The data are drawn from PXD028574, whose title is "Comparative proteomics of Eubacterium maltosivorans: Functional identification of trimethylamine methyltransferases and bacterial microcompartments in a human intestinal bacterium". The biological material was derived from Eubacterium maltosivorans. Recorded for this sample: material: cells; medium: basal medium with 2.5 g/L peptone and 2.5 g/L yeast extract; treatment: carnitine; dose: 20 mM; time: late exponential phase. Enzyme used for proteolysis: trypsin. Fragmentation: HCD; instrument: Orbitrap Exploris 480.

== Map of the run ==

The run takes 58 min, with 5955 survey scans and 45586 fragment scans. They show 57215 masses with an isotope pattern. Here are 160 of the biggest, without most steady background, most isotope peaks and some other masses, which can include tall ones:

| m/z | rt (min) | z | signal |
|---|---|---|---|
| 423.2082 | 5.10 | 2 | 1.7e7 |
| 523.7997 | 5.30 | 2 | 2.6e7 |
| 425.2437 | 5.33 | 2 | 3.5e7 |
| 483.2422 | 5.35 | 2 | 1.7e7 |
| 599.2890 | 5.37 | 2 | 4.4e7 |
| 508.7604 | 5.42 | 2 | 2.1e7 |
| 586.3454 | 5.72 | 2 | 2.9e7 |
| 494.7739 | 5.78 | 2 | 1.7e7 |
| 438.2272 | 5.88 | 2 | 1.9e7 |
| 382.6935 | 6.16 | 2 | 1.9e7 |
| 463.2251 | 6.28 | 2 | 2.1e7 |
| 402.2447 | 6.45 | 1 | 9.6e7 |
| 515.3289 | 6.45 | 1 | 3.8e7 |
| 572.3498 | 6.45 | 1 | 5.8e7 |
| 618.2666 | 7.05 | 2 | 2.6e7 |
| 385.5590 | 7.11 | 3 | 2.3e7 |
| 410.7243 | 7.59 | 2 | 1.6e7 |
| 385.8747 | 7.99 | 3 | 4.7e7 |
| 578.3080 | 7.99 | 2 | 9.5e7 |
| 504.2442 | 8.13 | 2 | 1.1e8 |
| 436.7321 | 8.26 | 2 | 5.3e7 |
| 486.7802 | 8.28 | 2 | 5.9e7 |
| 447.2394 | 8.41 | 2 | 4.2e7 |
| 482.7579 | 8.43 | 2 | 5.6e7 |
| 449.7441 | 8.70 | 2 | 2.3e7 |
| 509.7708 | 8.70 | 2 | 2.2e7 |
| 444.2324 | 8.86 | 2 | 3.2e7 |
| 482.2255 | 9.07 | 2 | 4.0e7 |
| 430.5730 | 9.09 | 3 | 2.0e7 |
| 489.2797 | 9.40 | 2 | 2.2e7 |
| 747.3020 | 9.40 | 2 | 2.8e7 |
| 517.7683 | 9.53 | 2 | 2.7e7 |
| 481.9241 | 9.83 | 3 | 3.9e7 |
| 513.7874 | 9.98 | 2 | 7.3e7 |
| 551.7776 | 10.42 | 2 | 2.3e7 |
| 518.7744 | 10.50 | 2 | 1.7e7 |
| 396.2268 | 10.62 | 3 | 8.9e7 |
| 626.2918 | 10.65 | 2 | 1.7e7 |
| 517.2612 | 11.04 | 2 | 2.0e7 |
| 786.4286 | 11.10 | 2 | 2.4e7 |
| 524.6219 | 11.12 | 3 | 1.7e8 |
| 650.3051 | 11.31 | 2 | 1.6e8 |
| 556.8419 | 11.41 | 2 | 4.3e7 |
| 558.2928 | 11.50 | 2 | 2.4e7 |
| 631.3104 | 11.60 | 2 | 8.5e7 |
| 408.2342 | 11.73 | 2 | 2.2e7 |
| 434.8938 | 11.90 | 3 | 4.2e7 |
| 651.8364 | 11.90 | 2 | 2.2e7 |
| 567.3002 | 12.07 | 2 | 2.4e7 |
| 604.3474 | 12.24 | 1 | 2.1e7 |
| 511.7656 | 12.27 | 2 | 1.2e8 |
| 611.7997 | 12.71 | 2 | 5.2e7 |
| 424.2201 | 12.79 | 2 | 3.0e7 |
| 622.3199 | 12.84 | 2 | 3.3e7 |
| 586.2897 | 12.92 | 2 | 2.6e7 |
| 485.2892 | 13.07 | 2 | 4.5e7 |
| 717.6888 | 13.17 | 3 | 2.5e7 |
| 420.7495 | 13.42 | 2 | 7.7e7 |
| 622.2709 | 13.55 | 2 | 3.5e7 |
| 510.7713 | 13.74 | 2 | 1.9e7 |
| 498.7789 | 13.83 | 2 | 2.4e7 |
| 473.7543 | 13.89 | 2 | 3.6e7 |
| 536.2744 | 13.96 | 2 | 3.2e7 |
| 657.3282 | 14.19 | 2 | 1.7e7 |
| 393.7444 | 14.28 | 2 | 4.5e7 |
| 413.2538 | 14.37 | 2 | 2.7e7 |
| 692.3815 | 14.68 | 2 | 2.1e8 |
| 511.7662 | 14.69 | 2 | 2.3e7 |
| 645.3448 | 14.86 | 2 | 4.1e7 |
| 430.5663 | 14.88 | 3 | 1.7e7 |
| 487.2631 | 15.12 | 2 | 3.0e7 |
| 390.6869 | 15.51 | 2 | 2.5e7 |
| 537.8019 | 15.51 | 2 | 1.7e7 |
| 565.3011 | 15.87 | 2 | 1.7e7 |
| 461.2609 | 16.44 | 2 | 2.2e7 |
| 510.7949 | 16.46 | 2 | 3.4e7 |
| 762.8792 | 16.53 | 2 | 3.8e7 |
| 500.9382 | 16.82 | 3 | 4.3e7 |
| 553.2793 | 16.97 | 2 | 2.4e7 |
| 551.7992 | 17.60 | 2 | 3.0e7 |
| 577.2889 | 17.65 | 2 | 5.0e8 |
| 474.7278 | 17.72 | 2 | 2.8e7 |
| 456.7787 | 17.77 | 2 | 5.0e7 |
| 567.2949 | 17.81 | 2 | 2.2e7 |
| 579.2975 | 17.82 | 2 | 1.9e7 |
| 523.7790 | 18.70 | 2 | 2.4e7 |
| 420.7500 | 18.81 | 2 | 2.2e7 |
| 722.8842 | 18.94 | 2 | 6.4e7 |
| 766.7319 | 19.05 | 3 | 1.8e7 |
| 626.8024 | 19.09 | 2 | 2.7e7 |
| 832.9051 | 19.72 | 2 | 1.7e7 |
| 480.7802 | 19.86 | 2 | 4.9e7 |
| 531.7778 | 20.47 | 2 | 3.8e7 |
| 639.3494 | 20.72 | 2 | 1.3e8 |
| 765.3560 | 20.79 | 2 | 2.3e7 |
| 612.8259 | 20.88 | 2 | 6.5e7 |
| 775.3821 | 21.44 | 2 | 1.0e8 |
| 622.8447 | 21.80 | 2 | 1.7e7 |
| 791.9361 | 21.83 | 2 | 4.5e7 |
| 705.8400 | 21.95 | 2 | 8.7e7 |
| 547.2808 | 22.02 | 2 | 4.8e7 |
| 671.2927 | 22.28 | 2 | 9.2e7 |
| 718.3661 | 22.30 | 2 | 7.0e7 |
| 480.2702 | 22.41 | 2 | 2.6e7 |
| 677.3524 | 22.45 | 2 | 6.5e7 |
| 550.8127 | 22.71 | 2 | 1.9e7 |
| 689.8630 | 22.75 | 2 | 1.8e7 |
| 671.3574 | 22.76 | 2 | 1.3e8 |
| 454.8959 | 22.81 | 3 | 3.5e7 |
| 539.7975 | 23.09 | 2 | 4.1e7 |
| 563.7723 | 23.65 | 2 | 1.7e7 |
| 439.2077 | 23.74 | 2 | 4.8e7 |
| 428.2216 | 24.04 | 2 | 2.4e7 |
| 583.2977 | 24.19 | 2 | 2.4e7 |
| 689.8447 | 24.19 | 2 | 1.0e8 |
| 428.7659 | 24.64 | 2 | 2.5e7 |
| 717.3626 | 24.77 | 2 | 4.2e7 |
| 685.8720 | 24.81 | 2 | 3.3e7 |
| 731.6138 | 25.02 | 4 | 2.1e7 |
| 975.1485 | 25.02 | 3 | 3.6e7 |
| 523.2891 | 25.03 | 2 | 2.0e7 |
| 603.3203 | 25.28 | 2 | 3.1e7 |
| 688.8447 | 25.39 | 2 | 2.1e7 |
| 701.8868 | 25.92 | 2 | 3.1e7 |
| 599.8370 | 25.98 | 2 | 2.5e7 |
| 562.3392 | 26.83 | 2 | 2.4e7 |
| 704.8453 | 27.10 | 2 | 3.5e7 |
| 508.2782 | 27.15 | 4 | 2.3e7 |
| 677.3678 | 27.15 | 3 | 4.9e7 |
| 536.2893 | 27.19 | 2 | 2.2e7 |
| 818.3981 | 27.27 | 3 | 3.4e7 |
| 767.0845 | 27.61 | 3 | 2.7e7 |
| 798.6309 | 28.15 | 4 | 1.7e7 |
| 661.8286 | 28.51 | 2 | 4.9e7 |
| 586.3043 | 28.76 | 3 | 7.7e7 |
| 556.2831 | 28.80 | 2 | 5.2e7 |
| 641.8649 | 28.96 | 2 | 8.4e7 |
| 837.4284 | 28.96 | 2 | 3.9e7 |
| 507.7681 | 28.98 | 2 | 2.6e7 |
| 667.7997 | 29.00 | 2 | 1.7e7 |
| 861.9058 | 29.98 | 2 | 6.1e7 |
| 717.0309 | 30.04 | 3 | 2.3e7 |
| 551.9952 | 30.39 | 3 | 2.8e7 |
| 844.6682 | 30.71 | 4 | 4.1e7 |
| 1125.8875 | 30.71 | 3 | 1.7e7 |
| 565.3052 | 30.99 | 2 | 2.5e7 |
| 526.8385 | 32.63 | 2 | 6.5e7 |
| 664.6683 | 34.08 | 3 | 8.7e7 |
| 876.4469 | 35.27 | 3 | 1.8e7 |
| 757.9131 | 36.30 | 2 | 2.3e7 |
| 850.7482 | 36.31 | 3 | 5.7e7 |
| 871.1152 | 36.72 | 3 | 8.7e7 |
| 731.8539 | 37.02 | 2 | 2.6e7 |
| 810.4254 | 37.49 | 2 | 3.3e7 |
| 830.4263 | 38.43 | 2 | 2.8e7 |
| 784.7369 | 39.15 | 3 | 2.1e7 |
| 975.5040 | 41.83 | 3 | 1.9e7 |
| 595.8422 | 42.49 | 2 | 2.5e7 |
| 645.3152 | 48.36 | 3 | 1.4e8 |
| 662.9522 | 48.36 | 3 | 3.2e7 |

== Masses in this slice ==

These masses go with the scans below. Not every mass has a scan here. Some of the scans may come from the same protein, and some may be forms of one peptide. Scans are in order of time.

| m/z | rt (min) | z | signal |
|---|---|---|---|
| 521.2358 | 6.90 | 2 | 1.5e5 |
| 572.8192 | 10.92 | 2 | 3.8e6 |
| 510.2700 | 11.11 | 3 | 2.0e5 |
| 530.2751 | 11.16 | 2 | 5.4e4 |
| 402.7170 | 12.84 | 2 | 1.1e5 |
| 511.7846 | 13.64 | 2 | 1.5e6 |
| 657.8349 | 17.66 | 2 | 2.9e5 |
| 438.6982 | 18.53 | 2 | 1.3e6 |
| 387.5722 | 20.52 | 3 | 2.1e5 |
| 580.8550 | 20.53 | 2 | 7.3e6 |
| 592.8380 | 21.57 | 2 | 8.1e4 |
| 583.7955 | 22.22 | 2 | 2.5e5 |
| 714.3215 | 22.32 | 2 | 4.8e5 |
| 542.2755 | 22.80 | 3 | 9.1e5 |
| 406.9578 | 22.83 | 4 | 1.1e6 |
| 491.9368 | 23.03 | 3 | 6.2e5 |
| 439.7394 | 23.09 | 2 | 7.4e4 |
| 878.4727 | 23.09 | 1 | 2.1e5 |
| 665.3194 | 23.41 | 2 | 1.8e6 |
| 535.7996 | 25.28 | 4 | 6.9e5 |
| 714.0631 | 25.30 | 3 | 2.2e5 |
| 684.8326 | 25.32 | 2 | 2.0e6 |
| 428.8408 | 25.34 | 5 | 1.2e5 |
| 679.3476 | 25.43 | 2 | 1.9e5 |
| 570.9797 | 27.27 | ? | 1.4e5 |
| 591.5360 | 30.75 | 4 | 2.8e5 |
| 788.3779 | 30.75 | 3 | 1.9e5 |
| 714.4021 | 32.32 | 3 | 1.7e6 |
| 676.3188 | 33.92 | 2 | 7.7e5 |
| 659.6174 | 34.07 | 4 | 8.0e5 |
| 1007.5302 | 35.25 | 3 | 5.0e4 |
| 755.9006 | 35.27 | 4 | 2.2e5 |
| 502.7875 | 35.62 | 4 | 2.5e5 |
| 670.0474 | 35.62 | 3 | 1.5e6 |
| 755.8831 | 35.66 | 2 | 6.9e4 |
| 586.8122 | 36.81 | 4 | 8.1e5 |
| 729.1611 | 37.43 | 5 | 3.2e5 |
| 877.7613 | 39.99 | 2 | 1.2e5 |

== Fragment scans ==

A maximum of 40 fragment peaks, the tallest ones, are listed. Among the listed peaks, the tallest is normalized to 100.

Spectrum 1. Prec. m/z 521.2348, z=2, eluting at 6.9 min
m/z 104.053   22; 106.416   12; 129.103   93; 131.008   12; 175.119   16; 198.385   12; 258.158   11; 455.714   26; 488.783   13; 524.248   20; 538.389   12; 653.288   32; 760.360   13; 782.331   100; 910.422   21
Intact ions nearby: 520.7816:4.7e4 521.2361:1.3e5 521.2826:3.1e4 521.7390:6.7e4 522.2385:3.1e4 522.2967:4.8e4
Fragment ions: y1 175.119, y4 524.248, y5 653.288, y6 782.331, y7 910.422, y7²⁺ 455.714, imm(M) 104.053
Best match: MKEESFDR, 0.99

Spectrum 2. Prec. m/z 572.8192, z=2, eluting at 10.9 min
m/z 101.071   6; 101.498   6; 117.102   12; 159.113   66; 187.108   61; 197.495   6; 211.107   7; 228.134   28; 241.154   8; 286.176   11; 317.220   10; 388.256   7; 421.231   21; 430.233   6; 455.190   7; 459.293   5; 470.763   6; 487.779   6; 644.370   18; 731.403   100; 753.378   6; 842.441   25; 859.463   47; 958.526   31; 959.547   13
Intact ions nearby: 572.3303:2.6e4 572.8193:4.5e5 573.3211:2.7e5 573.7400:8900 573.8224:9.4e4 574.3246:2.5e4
Fragment ions: y3 317.220, y4 388.256, y5 459.293, y7 644.370, y8 731.403, y9 859.463, y9²⁺ 430.233, y10 958.526, b2 187.108, b3 286.176, y9-NH3 842.441, y9-H2O²⁺ 421.231, y10-H2O²⁺ 470.763, a2 159.113, internal-VQ 228.134, imm(Q) 101.071
Best match: SVVQSANAAGIK, 0.99

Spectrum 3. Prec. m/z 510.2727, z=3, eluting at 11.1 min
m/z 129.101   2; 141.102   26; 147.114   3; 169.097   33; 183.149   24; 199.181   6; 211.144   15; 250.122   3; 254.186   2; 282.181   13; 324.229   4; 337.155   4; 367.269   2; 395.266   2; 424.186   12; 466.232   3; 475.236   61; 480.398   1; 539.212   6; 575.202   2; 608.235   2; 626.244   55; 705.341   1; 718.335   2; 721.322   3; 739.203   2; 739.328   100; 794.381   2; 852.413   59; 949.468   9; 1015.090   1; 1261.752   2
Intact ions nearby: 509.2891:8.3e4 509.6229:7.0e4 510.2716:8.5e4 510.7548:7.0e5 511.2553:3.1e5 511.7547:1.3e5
Fragment ions: -
Best match: not identified
Part of the spectrum fits: APILSDSSCK (2+), giving y1 147.114, b2 169.097, y2 250.122, b3 282.181, y3 337.155, b4 395.266, y4 424.186, y5 539.212, y6 626.244, y7 739.328, y8 852.413, y9 949.468

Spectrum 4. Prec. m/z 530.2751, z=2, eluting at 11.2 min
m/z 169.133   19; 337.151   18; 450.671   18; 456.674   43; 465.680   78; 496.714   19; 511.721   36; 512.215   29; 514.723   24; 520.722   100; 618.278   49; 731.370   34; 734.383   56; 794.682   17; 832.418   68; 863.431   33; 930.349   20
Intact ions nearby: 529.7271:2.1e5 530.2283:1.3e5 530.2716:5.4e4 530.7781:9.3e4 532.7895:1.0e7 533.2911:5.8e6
Fragment ions: y5 618.278, y6 731.370, y7 832.418
Best match: LNTLDDNVR, 0.90

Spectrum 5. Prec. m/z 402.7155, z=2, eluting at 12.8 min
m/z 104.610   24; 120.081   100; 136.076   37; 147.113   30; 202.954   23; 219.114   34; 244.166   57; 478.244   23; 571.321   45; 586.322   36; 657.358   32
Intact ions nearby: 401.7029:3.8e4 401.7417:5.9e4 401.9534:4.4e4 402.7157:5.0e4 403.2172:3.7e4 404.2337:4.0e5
Fragment ions: y1 147.113, y2 244.166, y5 586.322, y6 657.358, b2 219.114, imm(F) 120.081
Best match: FAINDPK, 0.99

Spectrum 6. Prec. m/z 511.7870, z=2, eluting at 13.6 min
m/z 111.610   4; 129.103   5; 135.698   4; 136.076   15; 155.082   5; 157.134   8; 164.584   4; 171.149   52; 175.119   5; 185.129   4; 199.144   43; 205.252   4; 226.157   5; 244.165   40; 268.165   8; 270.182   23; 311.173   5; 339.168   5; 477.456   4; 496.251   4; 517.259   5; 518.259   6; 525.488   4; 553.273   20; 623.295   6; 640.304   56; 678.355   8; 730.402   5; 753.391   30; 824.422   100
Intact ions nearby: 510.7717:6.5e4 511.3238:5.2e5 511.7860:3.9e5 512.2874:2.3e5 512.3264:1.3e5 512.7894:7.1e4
Fragment ions: y1 175.119, y4 496.251, y5 553.273, y6 640.304, y7 753.391, y8 824.422, b2 199.144, b3 270.182, a2 171.149, internal-AL-CO 157.134, internal-AL 185.129, imm(Y) 136.076
Best match: VVALSGGYTR, 0.99

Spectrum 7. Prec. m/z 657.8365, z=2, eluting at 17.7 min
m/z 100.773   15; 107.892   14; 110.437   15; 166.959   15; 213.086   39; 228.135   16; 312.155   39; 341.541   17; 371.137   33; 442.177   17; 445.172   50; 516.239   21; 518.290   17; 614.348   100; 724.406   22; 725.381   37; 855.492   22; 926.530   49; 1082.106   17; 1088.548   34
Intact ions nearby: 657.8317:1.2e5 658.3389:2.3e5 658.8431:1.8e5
Fragment ions: y5 614.348, y7 855.492, y8 926.530, y6-H2O 724.406, y6-NH3 725.381, b3-H2O 371.137, b4-H2O 442.177
Best match: EMQALQPELQK, 0.90

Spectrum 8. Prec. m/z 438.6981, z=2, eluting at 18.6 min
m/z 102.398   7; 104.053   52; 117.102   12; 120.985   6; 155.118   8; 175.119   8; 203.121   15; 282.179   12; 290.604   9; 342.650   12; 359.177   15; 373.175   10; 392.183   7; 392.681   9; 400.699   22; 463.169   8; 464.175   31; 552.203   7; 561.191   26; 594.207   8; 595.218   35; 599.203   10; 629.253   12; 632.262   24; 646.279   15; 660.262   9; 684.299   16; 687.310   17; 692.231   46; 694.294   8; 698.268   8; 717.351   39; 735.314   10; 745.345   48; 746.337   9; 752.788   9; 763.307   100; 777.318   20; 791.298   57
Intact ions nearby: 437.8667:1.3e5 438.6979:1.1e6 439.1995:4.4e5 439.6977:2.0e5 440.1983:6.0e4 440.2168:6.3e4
Fragment ions: -
Best match: not identified

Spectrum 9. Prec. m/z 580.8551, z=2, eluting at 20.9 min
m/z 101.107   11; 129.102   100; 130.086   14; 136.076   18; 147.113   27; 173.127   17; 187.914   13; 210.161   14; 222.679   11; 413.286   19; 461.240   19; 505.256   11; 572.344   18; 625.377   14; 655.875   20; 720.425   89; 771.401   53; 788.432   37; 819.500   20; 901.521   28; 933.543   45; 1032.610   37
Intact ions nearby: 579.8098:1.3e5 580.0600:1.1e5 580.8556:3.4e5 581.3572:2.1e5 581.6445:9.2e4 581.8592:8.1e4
Fragment ions: y1 147.113, y6 720.425, y7 819.500, y8 933.543, y9 1032.610, b6 625.377, b7 788.432, b8 901.521, y1-H2O 129.102, y1-NH3 130.086, b2-H2O 210.161, b7-NH3 771.401, a1 101.107, precursor-NH3²⁺ 572.344, internal-PSYL 461.240, imm(Y) 136.076
Best match: KVNVPSYLIK, 0.99

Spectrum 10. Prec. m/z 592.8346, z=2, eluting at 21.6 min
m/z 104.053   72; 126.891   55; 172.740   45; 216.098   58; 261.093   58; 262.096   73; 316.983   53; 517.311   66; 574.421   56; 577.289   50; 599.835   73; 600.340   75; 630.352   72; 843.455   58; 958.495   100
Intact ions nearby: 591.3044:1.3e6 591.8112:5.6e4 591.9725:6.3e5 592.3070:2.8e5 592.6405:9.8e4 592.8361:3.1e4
Fragment ions: y5 630.352, y7 843.455, y8 958.495
Best match: LLDNVEVINR, 0.90

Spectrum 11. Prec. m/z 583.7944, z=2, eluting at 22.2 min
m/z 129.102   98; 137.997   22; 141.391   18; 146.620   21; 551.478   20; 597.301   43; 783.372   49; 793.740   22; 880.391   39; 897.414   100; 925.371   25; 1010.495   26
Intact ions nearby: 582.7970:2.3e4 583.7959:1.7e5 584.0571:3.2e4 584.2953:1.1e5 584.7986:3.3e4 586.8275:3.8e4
Fragment ions: y4 597.301, y6 783.372, y7 897.414, y8 1010.495, y7-NH3 880.391, a2 129.102
Best match: GVINGETWYK, 0.90

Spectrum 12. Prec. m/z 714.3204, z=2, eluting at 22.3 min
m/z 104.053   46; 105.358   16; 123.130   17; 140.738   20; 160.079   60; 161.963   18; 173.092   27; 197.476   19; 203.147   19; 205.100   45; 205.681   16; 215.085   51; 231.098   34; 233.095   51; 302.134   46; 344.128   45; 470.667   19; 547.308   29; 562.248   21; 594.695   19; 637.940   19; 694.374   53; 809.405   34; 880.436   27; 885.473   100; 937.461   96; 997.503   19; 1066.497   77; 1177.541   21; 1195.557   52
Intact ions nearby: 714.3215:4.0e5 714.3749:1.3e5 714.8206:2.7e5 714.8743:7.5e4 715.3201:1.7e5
Fragment ions: y5 547.308, y6 694.374, y7 809.405, y8 880.436, y9 937.461, y10 1066.497, y11 1195.557, b2 233.095, y11-H2O 1177.541, b2-H2O 215.085, b3-H2O 344.128, a2 205.100, internal-TE 231.098, imm(M) 104.053
Best match: MTEEGADFADTLK, 0.99

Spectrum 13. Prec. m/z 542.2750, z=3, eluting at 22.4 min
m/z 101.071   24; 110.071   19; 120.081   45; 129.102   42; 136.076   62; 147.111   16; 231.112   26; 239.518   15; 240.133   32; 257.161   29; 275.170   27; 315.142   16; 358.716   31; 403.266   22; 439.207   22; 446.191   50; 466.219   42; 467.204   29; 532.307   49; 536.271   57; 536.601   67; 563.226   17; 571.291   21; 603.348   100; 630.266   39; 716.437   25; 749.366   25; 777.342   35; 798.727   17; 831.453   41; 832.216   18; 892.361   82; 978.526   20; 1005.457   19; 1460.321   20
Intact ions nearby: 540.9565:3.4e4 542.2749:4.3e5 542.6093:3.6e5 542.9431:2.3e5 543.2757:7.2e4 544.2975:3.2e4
Fragment ions: y1 147.111, y2 275.170, y3 403.266, y4 532.307, y5 603.348, y6 716.437, y6²⁺ 358.716, y7 831.453, y8 978.526, y9²⁺ 571.291, y1-H2O 129.102, y2-H2O 257.161, b4-H2O 466.219, b4-NH3 467.204, b5-NH3 630.266, b5-H2O²⁺ 315.142, b6-NH3 777.342, b7-NH3 892.361, b7-H2O²⁺ 446.191, b8-NH3 1005.457, a1 101.071, precursor-H2O³⁺ 536.271, precursor-NH3³⁺ 536.601, internal-HYFD 563.226, imm(H) 110.071, imm(F) 120.081, imm(Y) 136.076
Best match: QFAHYFDLAEKQK, 0.99

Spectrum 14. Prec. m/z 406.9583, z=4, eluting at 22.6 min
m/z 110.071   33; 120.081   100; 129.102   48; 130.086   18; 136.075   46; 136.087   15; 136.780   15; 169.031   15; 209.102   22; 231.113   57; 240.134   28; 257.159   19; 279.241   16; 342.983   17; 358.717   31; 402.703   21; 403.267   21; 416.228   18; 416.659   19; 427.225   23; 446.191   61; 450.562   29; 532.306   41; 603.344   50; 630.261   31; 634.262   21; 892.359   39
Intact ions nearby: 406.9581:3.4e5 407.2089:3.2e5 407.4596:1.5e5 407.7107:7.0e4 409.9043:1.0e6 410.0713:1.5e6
The same neutral mass as scan 13, in a different charge state and at about the same time. The peaks in common include scan 13's y3, y4, y5 and y6²⁺.
Fragment ions: y3 403.267, y4 532.306, y5 603.344, y6²⁺ 358.717, y7²⁺ 416.228, y11³⁺ 450.562, y1-H2O 129.102, y1-NH3 130.086, y2-H2O 257.159, b5-NH3 630.261, b7-NH3 892.359, b7-H2O²⁺ 446.191, precursor-NH3⁴⁺ 402.703, internal-AH 209.102, imm(H) 110.071, imm(F) 120.081, imm(Y) 136.075
Best match: QFAHYFDLAEKQK, 0.99

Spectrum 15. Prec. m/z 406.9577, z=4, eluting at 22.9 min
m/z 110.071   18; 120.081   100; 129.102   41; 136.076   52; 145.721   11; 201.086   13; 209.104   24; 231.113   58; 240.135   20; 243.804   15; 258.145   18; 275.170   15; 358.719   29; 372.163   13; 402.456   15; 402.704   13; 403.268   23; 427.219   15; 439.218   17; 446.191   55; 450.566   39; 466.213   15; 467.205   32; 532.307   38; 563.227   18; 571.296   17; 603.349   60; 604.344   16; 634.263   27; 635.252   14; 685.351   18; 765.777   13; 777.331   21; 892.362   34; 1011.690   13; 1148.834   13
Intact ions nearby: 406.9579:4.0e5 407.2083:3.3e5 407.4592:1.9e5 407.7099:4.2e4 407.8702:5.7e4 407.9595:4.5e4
Same neutral mass as scan 13, in a different charge state. Shared peaks include that scan's y2, y3, y4, y5, y6²⁺ and y9²⁺.
Fragment ions: y2 275.170, y3 403.268, y4 532.307, y5 603.349, y6²⁺ 358.719, y9²⁺ 571.296, y11³⁺ 450.566, y1-H2O 129.102, y2-NH3 258.145, b4-H2O 466.213, b4-NH3 467.205, b6-NH3 777.331, b7-NH3 892.362, b7-H2O²⁺ 446.191, precursor-H2O⁴⁺ 402.456, precursor-NH3⁴⁺ 402.704, internal-AE 201.086, internal-AH 209.104, internal-AHY 372.163, internal-HYFD 563.227, imm(H) 110.071, imm(F) 120.081, imm(Y) 136.076
Best match: QFAHYFDLAEKQK, 0.99

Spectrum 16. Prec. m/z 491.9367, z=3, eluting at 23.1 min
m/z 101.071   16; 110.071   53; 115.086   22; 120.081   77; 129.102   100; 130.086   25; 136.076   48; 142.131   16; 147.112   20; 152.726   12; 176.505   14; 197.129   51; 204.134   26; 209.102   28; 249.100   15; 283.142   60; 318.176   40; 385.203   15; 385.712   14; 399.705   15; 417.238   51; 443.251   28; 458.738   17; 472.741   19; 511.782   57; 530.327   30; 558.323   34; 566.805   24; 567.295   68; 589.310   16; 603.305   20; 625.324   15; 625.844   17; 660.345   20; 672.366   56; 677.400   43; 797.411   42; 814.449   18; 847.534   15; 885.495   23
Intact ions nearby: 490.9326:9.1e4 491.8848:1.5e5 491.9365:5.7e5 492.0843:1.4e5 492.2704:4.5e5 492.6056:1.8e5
Fragment ions: y1 147.112, y2 204.134, y3 318.176, y4 417.238, y5 530.327, y6 677.400, y7 814.449, y8 885.495, y8²⁺ 443.251, y9²⁺ 511.782, b5 589.310, b6 660.345, b7 797.411, b8²⁺ 472.741, y1-H2O 129.102, y1-NH3 130.086, y10-NH3²⁺ 567.295, a2 197.129, internal-HA 209.102, imm(Q) 101.071, imm(H) 110.071, imm(F) 120.081
Best match: [-17.0265]-QLVQHAHFLVNGK, 0.99

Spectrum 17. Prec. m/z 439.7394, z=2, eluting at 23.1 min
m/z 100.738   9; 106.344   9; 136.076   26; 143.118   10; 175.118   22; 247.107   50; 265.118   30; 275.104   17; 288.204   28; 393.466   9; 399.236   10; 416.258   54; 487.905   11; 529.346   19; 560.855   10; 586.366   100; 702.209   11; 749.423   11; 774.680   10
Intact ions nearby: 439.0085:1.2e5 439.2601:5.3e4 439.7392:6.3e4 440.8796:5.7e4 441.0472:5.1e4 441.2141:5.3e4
Fragment ions: y1 175.118, y2 288.204, y3 416.258, y4 529.346, y5 586.366, y6 749.423, y3-NH3 399.236, b2-H2O 275.104, a2 265.118, imm(Y) 136.076
Best match: EYGLQLR, 0.99

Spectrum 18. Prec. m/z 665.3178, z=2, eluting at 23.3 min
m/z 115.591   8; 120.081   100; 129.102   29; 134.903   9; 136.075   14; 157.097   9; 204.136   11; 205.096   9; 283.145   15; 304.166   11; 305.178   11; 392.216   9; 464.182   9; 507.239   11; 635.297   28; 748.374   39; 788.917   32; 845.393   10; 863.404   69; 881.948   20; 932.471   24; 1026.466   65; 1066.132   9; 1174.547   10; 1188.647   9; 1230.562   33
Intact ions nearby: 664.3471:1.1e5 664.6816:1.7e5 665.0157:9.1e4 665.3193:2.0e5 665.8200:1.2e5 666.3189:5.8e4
Fragment ions: y2 204.136, y3 305.178, y4 392.216, y5 507.239, y6 635.297, y7 748.374, y8 863.404, y9 1026.466, y11 1230.562, b2 157.097, b3 304.166, y8-H2O 845.393, a2 129.102, internal-GF 205.096, imm(F) 120.081, imm(Y) 136.075
Best match: VGFYDLQDSTGK, 0.99

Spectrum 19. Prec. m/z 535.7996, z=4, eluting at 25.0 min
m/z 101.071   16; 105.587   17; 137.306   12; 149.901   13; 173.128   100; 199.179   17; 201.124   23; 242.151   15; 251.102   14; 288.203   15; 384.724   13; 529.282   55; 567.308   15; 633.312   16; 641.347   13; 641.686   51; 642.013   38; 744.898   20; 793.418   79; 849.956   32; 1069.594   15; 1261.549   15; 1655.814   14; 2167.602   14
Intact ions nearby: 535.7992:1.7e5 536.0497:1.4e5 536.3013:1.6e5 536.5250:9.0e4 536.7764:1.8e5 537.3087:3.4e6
Fragment ions: y2 288.203, y5 633.312, y12²⁺ 744.898, y13²⁺ 793.418, y13³⁺ 529.282, y14²⁺ 849.956, b2 201.124, a2 173.128, internal-LQ 242.151, imm(Q) 101.071
Best match: SLQILPEKYHGLKDTELR, 0.90

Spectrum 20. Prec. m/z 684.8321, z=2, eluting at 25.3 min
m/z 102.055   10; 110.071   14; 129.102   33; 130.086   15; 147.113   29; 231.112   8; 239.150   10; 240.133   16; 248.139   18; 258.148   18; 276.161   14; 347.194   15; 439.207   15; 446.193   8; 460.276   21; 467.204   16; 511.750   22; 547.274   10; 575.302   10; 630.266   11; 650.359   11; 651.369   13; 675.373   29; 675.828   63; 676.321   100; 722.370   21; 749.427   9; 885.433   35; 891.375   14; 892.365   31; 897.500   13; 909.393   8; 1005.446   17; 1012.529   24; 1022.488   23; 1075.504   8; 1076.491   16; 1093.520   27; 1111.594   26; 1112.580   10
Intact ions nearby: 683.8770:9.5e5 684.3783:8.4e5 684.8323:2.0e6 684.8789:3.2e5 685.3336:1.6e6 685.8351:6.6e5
Relative to scan 13, this peptide measures about 256.15 Da lighter. The peaks in common include scan 13's y1. Shifted by that mass: scan 13's y5 to 347.194 (y3 here), y6 to 460.276 (y4 here), y7 to 575.302 (y5 here), y8 to 722.370 (y6 here).
Fragment ions: y1 147.113, y3 347.194, y4 460.276, y5 575.302, y6 722.370, y7 885.433, y9²⁺ 547.274, b7 909.393, b8 1022.488, b8²⁺ 511.750, b9 1093.520, y1-H2O 129.102, y1-NH3 130.086, y2-H2O 258.148, b4-NH3 467.204, b5-NH3 630.266, b7-H2O 891.375, b7-NH3 892.365, b7-H2O²⁺ 446.193, b8-NH3 1005.446, b9-H2O 1075.504, b9-NH3 1076.491, a2 248.139, precursor-H2O²⁺ 675.828, precursor-NH3²⁺ 676.321, imm(E) 102.055, imm(H) 110.071
Best match: QFAHYFDLAEK, 0.99

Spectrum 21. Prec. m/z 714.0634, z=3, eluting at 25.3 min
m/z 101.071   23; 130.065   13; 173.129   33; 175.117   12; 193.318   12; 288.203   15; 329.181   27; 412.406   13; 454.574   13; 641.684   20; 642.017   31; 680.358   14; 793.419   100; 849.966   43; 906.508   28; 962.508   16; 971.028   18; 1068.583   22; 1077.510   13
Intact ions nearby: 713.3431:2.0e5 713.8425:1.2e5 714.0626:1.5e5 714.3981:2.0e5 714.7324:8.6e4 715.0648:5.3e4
Same neutral mass as scan 19, in a different charge state and at about the same time. Shared peaks include that scan's y2, y13²⁺ and y14²⁺.
Fragment ions: y1 175.117, y2 288.203, y9 1068.583, y13²⁺ 793.419, y14²⁺ 849.966, y15²⁺ 906.508, b3 329.181, a2 173.129, imm(Q) 101.071
Best match: SLQILPEKYHGLKDTELR, 0.90

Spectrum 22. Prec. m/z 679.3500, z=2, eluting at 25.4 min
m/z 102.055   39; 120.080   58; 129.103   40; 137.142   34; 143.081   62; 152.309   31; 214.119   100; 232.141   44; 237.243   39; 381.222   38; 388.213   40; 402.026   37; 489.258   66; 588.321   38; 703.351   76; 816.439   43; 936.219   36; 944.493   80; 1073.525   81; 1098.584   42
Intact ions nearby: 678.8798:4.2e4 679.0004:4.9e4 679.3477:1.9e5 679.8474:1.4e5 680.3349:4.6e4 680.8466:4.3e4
Fragment ions: y2 232.141, y4 489.258, y5 588.321, y6 703.351, y7 816.439, y8 944.493, y9 1073.525, b2 143.081, b3 214.119, imm(E) 102.055
Best match: AAAAEQLDVWAGR, 0.90

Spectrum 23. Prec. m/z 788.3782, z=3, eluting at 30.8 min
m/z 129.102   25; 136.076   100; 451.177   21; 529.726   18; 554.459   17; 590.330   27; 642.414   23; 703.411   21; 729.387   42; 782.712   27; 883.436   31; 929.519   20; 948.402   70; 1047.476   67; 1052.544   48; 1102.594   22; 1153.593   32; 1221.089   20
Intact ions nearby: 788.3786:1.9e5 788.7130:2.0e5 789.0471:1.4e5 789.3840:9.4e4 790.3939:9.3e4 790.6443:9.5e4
Fragment ions: y4 590.330, y5 703.411, y8 1052.544, y9 1153.593, b8 948.402, b9 1047.476, y1-H2O 129.102, precursor-NH3³⁺ 782.712, imm(Y) 136.076
Best match: TMDRTIDDVYTADYLWEKK, 0.90

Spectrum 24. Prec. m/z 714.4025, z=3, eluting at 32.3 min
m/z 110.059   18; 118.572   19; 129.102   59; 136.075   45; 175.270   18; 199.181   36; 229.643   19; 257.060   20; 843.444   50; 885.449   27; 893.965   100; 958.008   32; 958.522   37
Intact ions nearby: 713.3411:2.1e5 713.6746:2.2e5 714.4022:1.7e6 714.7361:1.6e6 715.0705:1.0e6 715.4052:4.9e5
Fragment ions: y14²⁺ 843.444, y15²⁺ 893.965, y16²⁺ 958.008, y15-NH3²⁺ 885.449, a2 199.181
Best match: ILKTEILDRLNTLDDNVR, 0.60

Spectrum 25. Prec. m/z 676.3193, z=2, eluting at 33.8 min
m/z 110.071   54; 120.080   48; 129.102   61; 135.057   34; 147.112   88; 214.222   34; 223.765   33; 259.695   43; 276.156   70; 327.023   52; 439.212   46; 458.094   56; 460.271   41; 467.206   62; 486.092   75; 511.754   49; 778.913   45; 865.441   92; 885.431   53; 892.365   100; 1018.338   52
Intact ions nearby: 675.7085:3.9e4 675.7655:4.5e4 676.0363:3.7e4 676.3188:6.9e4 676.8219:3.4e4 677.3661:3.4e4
Relative to scan 20, this peptide measures about 17.03 Da lighter. Shared peaks include that scan's y1, y4 and y7. Moved by the same mass: scan 20's b7 to 892.365.
Fragment ions: y1 147.112, y2 276.156, y4 460.271, y7 885.431, y8²⁺ 511.754, b4 467.206, b7 892.365, y1-H2O 129.102, a4 439.212, imm(H) 110.071, imm(F) 120.080
Best match: [-17.0265]-QFAHYFDLAEK, 0.99

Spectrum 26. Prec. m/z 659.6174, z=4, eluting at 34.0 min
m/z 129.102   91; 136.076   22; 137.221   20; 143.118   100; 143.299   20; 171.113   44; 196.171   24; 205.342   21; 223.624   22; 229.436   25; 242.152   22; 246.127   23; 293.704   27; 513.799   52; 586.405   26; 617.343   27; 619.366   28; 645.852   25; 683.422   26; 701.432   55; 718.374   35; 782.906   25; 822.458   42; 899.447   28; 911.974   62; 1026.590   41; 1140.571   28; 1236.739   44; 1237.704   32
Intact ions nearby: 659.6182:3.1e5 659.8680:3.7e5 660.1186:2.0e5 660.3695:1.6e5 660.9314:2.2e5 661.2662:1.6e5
Fragment ions: y5 586.405, y5²⁺ 293.704, y6 701.432, y9 1026.590, y9²⁺ 513.799, y11 1236.739, y22³⁺ 822.458, b2 171.113, b3 242.152, b9 899.447, b11 1140.571, y6-H2O 683.422, a2 143.118
Best match: GLAEEKDGVQLMKPIPDLDGLLKR, 0.90

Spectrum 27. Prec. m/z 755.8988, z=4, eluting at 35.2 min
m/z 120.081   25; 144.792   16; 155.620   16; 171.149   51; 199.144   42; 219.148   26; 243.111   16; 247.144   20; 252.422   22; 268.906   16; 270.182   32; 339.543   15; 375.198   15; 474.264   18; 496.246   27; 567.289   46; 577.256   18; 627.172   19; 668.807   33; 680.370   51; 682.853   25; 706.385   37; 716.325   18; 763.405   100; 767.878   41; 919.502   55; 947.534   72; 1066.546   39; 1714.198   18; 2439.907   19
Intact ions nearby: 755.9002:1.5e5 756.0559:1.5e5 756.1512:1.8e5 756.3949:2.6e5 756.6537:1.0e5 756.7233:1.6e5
Fragment ions: y4 496.246, y5 567.289, y6 680.370, y9 947.534, y9²⁺ 474.264, b2 199.144, b3 270.182, b15²⁺ 767.878, a2 171.149, internal-QN 243.111, imm(F) 120.081
Best match: VVALSGGYTREESNALLAQNPGLIASFSR, 0.90

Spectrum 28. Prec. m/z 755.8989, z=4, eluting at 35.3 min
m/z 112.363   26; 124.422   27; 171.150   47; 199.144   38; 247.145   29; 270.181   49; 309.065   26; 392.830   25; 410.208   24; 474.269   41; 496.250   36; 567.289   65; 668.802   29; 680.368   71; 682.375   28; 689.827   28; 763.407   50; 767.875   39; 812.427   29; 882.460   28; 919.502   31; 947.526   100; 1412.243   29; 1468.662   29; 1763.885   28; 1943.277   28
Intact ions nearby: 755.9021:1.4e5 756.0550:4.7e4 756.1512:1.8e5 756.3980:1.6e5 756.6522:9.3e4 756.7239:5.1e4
The same precursor as scan 27 and at about the same time. The peaks in common include that scan's b2, b3, b15²⁺, y4, y5, y6, y9 and y9²⁺.
Fragment ions: y4 496.250, y5 567.289, y6 680.368, y9 947.526, y9²⁺ 474.269, b2 199.144, b3 270.181, b15²⁺ 767.875, a2 171.150
Best match: VVALSGGYTREESNALLAQNPGLIASFSR, 0.90

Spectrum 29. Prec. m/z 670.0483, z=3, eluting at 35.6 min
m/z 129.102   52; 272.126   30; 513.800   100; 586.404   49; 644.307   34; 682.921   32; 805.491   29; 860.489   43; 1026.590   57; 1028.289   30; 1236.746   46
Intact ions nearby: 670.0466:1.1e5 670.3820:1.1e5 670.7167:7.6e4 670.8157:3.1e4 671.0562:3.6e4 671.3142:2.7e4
Relative to scan 26, this peptide measures about 627.32 Da lighter. Shared peaks include that scan's y5, y9, y9²⁺ and y11. Shifted by that mass: scan 26's b9 to 272.126 (b3 here).
Fragment ions: y5 586.404, y9 1026.590, y9²⁺ 513.800, y11 1236.746, y12²⁺ 682.921, b3 272.126, b6 644.307, y15-NH3²⁺ 860.489
Best match: DGVQLMKPIPDLDGLLKR, 0.90

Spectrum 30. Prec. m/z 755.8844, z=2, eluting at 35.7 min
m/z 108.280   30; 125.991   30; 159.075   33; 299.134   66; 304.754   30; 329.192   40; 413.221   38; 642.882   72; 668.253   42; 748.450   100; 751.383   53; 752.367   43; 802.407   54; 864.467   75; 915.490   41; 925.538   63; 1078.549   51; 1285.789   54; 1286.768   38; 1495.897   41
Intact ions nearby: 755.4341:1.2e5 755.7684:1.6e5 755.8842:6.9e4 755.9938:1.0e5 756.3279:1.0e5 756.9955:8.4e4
Fragment ions: y6 751.383, y7 864.467, y9 1078.549
Best match: TSMLDVIGQDYIR, 0.90

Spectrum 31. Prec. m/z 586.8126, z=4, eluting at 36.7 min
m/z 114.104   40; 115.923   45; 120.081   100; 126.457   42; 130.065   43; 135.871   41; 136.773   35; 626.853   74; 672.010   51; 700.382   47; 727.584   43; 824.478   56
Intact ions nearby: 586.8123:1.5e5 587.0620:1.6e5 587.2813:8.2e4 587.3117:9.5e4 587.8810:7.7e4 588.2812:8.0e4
Fragment ions: y7 824.478, y11²⁺ 626.853, y12²⁺ 700.382, imm(F) 120.081
Best match: LSLPSENGFFSDIIADKHVVR, 0.60

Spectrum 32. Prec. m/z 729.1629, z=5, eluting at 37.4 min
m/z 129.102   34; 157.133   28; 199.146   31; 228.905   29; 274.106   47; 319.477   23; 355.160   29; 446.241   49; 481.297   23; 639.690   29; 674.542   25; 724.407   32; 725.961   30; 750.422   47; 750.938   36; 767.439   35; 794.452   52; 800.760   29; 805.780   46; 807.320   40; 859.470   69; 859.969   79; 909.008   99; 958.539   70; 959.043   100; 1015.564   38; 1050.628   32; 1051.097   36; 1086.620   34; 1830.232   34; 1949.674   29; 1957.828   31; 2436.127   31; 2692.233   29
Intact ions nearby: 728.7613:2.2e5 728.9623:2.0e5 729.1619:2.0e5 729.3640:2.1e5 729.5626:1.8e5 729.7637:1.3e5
Fragment ions: -
Best match: none found

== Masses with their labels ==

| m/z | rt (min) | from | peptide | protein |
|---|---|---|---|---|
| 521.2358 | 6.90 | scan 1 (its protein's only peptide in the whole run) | MKEESFDR | fabG (rests on one peptide) |
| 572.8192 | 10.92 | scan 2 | SVVQSANAAGIK | fructose-bisphosphate aldolase (A0A4P9CCH4) |
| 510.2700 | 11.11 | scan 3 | unassigned | - |
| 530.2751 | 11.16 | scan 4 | LNTLDDNVR | fructose-bisphosphate aldolase (A0A4P9CCH4) |
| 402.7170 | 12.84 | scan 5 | FAINDPK | Alcohol dehydrogenase (A0A4P9C3V7) |
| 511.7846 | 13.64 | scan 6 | VVALSGGYTR | fructose-bisphosphate aldolase (A0A4P9CCH4) |
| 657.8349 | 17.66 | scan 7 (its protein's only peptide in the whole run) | EMQALQPELQK | Membrane protein insertase YidC (A0A4P9C9J4) (rests on one peptide) |
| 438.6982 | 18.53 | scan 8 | unassigned | - |
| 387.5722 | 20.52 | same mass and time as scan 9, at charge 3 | KVNVPSYLIK | rpsD |
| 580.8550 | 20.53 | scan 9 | KVNVPSYLIK | rpsD |
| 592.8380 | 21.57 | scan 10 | LLDNVEVINR | larB |
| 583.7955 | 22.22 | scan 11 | GVINGETWYK | ABC transporter substrate-binding protein (A0A4P9CAC2) |
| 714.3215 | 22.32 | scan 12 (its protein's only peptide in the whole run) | MTEEGADFADTLK | Homoserine dehydrogenase (A0A4P9C982) (rests on one peptide) |
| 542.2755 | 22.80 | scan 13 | QFAHYFDLAEKQK | rpsD |
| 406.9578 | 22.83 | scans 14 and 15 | QFAHYFDLAEKQK | rpsD |
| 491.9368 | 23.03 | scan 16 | [-17.0265]-QLVQHAHFLVNGK | rpsD |
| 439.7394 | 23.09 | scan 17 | EYGLQLR | rpsD |
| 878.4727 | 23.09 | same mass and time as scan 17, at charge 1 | EYGLQLR | rpsD |
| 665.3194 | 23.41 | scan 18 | VGFYDLQDSTGK | lysS |
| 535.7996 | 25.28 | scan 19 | SLQILPEKYHGLKDTELR | lysS |
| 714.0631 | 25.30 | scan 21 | SLQILPEKYHGLKDTELR | lysS |
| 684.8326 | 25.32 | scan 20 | QFAHYFDLAEK | rpsD |
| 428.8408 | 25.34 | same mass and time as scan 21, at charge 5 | SLQILPEKYHGLKDTELR | lysS |
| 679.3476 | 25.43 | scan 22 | AAAAEQLDVWAGR | ftsY |
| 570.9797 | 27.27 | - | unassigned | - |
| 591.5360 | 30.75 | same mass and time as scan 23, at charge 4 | TMDRTIDDVYTADYLWEKK | fructose-bisphosphate aldolase (A0A4P9CCH4) |
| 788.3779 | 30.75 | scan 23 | TMDRTIDDVYTADYLWEKK | fructose-bisphosphate aldolase (A0A4P9CCH4) |
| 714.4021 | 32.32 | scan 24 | ILKTEILDRLNTLDDNVR (uncertain) | fructose-bisphosphate aldolase (A0A4P9CCH4), if the peptide is right |
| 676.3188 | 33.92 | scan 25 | [-17.0265]-QFAHYFDLAEK | rpsD |
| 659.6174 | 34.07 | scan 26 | GLAEEKDGVQLMKPIPDLDGLLKR | fructose-bisphosphate aldolase (A0A4P9CCH4) |
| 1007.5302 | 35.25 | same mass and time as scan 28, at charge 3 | VVALSGGYTREESNALLAQNPGLIASFSR | fructose-bisphosphate aldolase (A0A4P9CCH4) |
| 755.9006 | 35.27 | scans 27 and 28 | VVALSGGYTREESNALLAQNPGLIASFSR | fructose-bisphosphate aldolase (A0A4P9CCH4) |
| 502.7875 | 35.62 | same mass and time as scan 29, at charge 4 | DGVQLMKPIPDLDGLLKR | fructose-bisphosphate aldolase (A0A4P9CCH4) |
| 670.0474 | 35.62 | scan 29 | DGVQLMKPIPDLDGLLKR | fructose-bisphosphate aldolase (A0A4P9CCH4) |
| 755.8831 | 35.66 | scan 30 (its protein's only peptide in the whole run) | TSMLDVIGQDYIR | ABC transporter permease (A0A4P9C959) (rests on one peptide) |
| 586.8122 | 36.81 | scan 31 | LSLPSENGFFSDIIADKHVVR (uncertain) | fructose-bisphosphate aldolase (A0A4P9CCH4), if the peptide is right |
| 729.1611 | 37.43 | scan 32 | unassigned | - |
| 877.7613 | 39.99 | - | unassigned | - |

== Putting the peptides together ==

- Scans 2, 4, 6, 23, 26, 27, 28 and 29: 7 peptides of fructose-bisphosphate aldolase (CPZ25_019360, A0A4P9CCH4). These scans cover residues 77-95, 106-129, 142-153, 201-209 and 235-263 of its 295 residues. Scans 24 and 31 may belong here too.
- Scans 9, 13, 14, 15, 16, 17, 20 and 25: 5 peptides of Small ribosomal subunit protein uS4 (rpsD, A0A4P9CAH6). These scans cover residues 53-59, 74-86 and 119-141 of its 209 residues.
- Scans 18, 19 and 21: 2 peptides of Lysine--tRNA ligase (lysS, A0A4P9C887). These scans cover residues 69-80 and 132-149 of its 488 residues.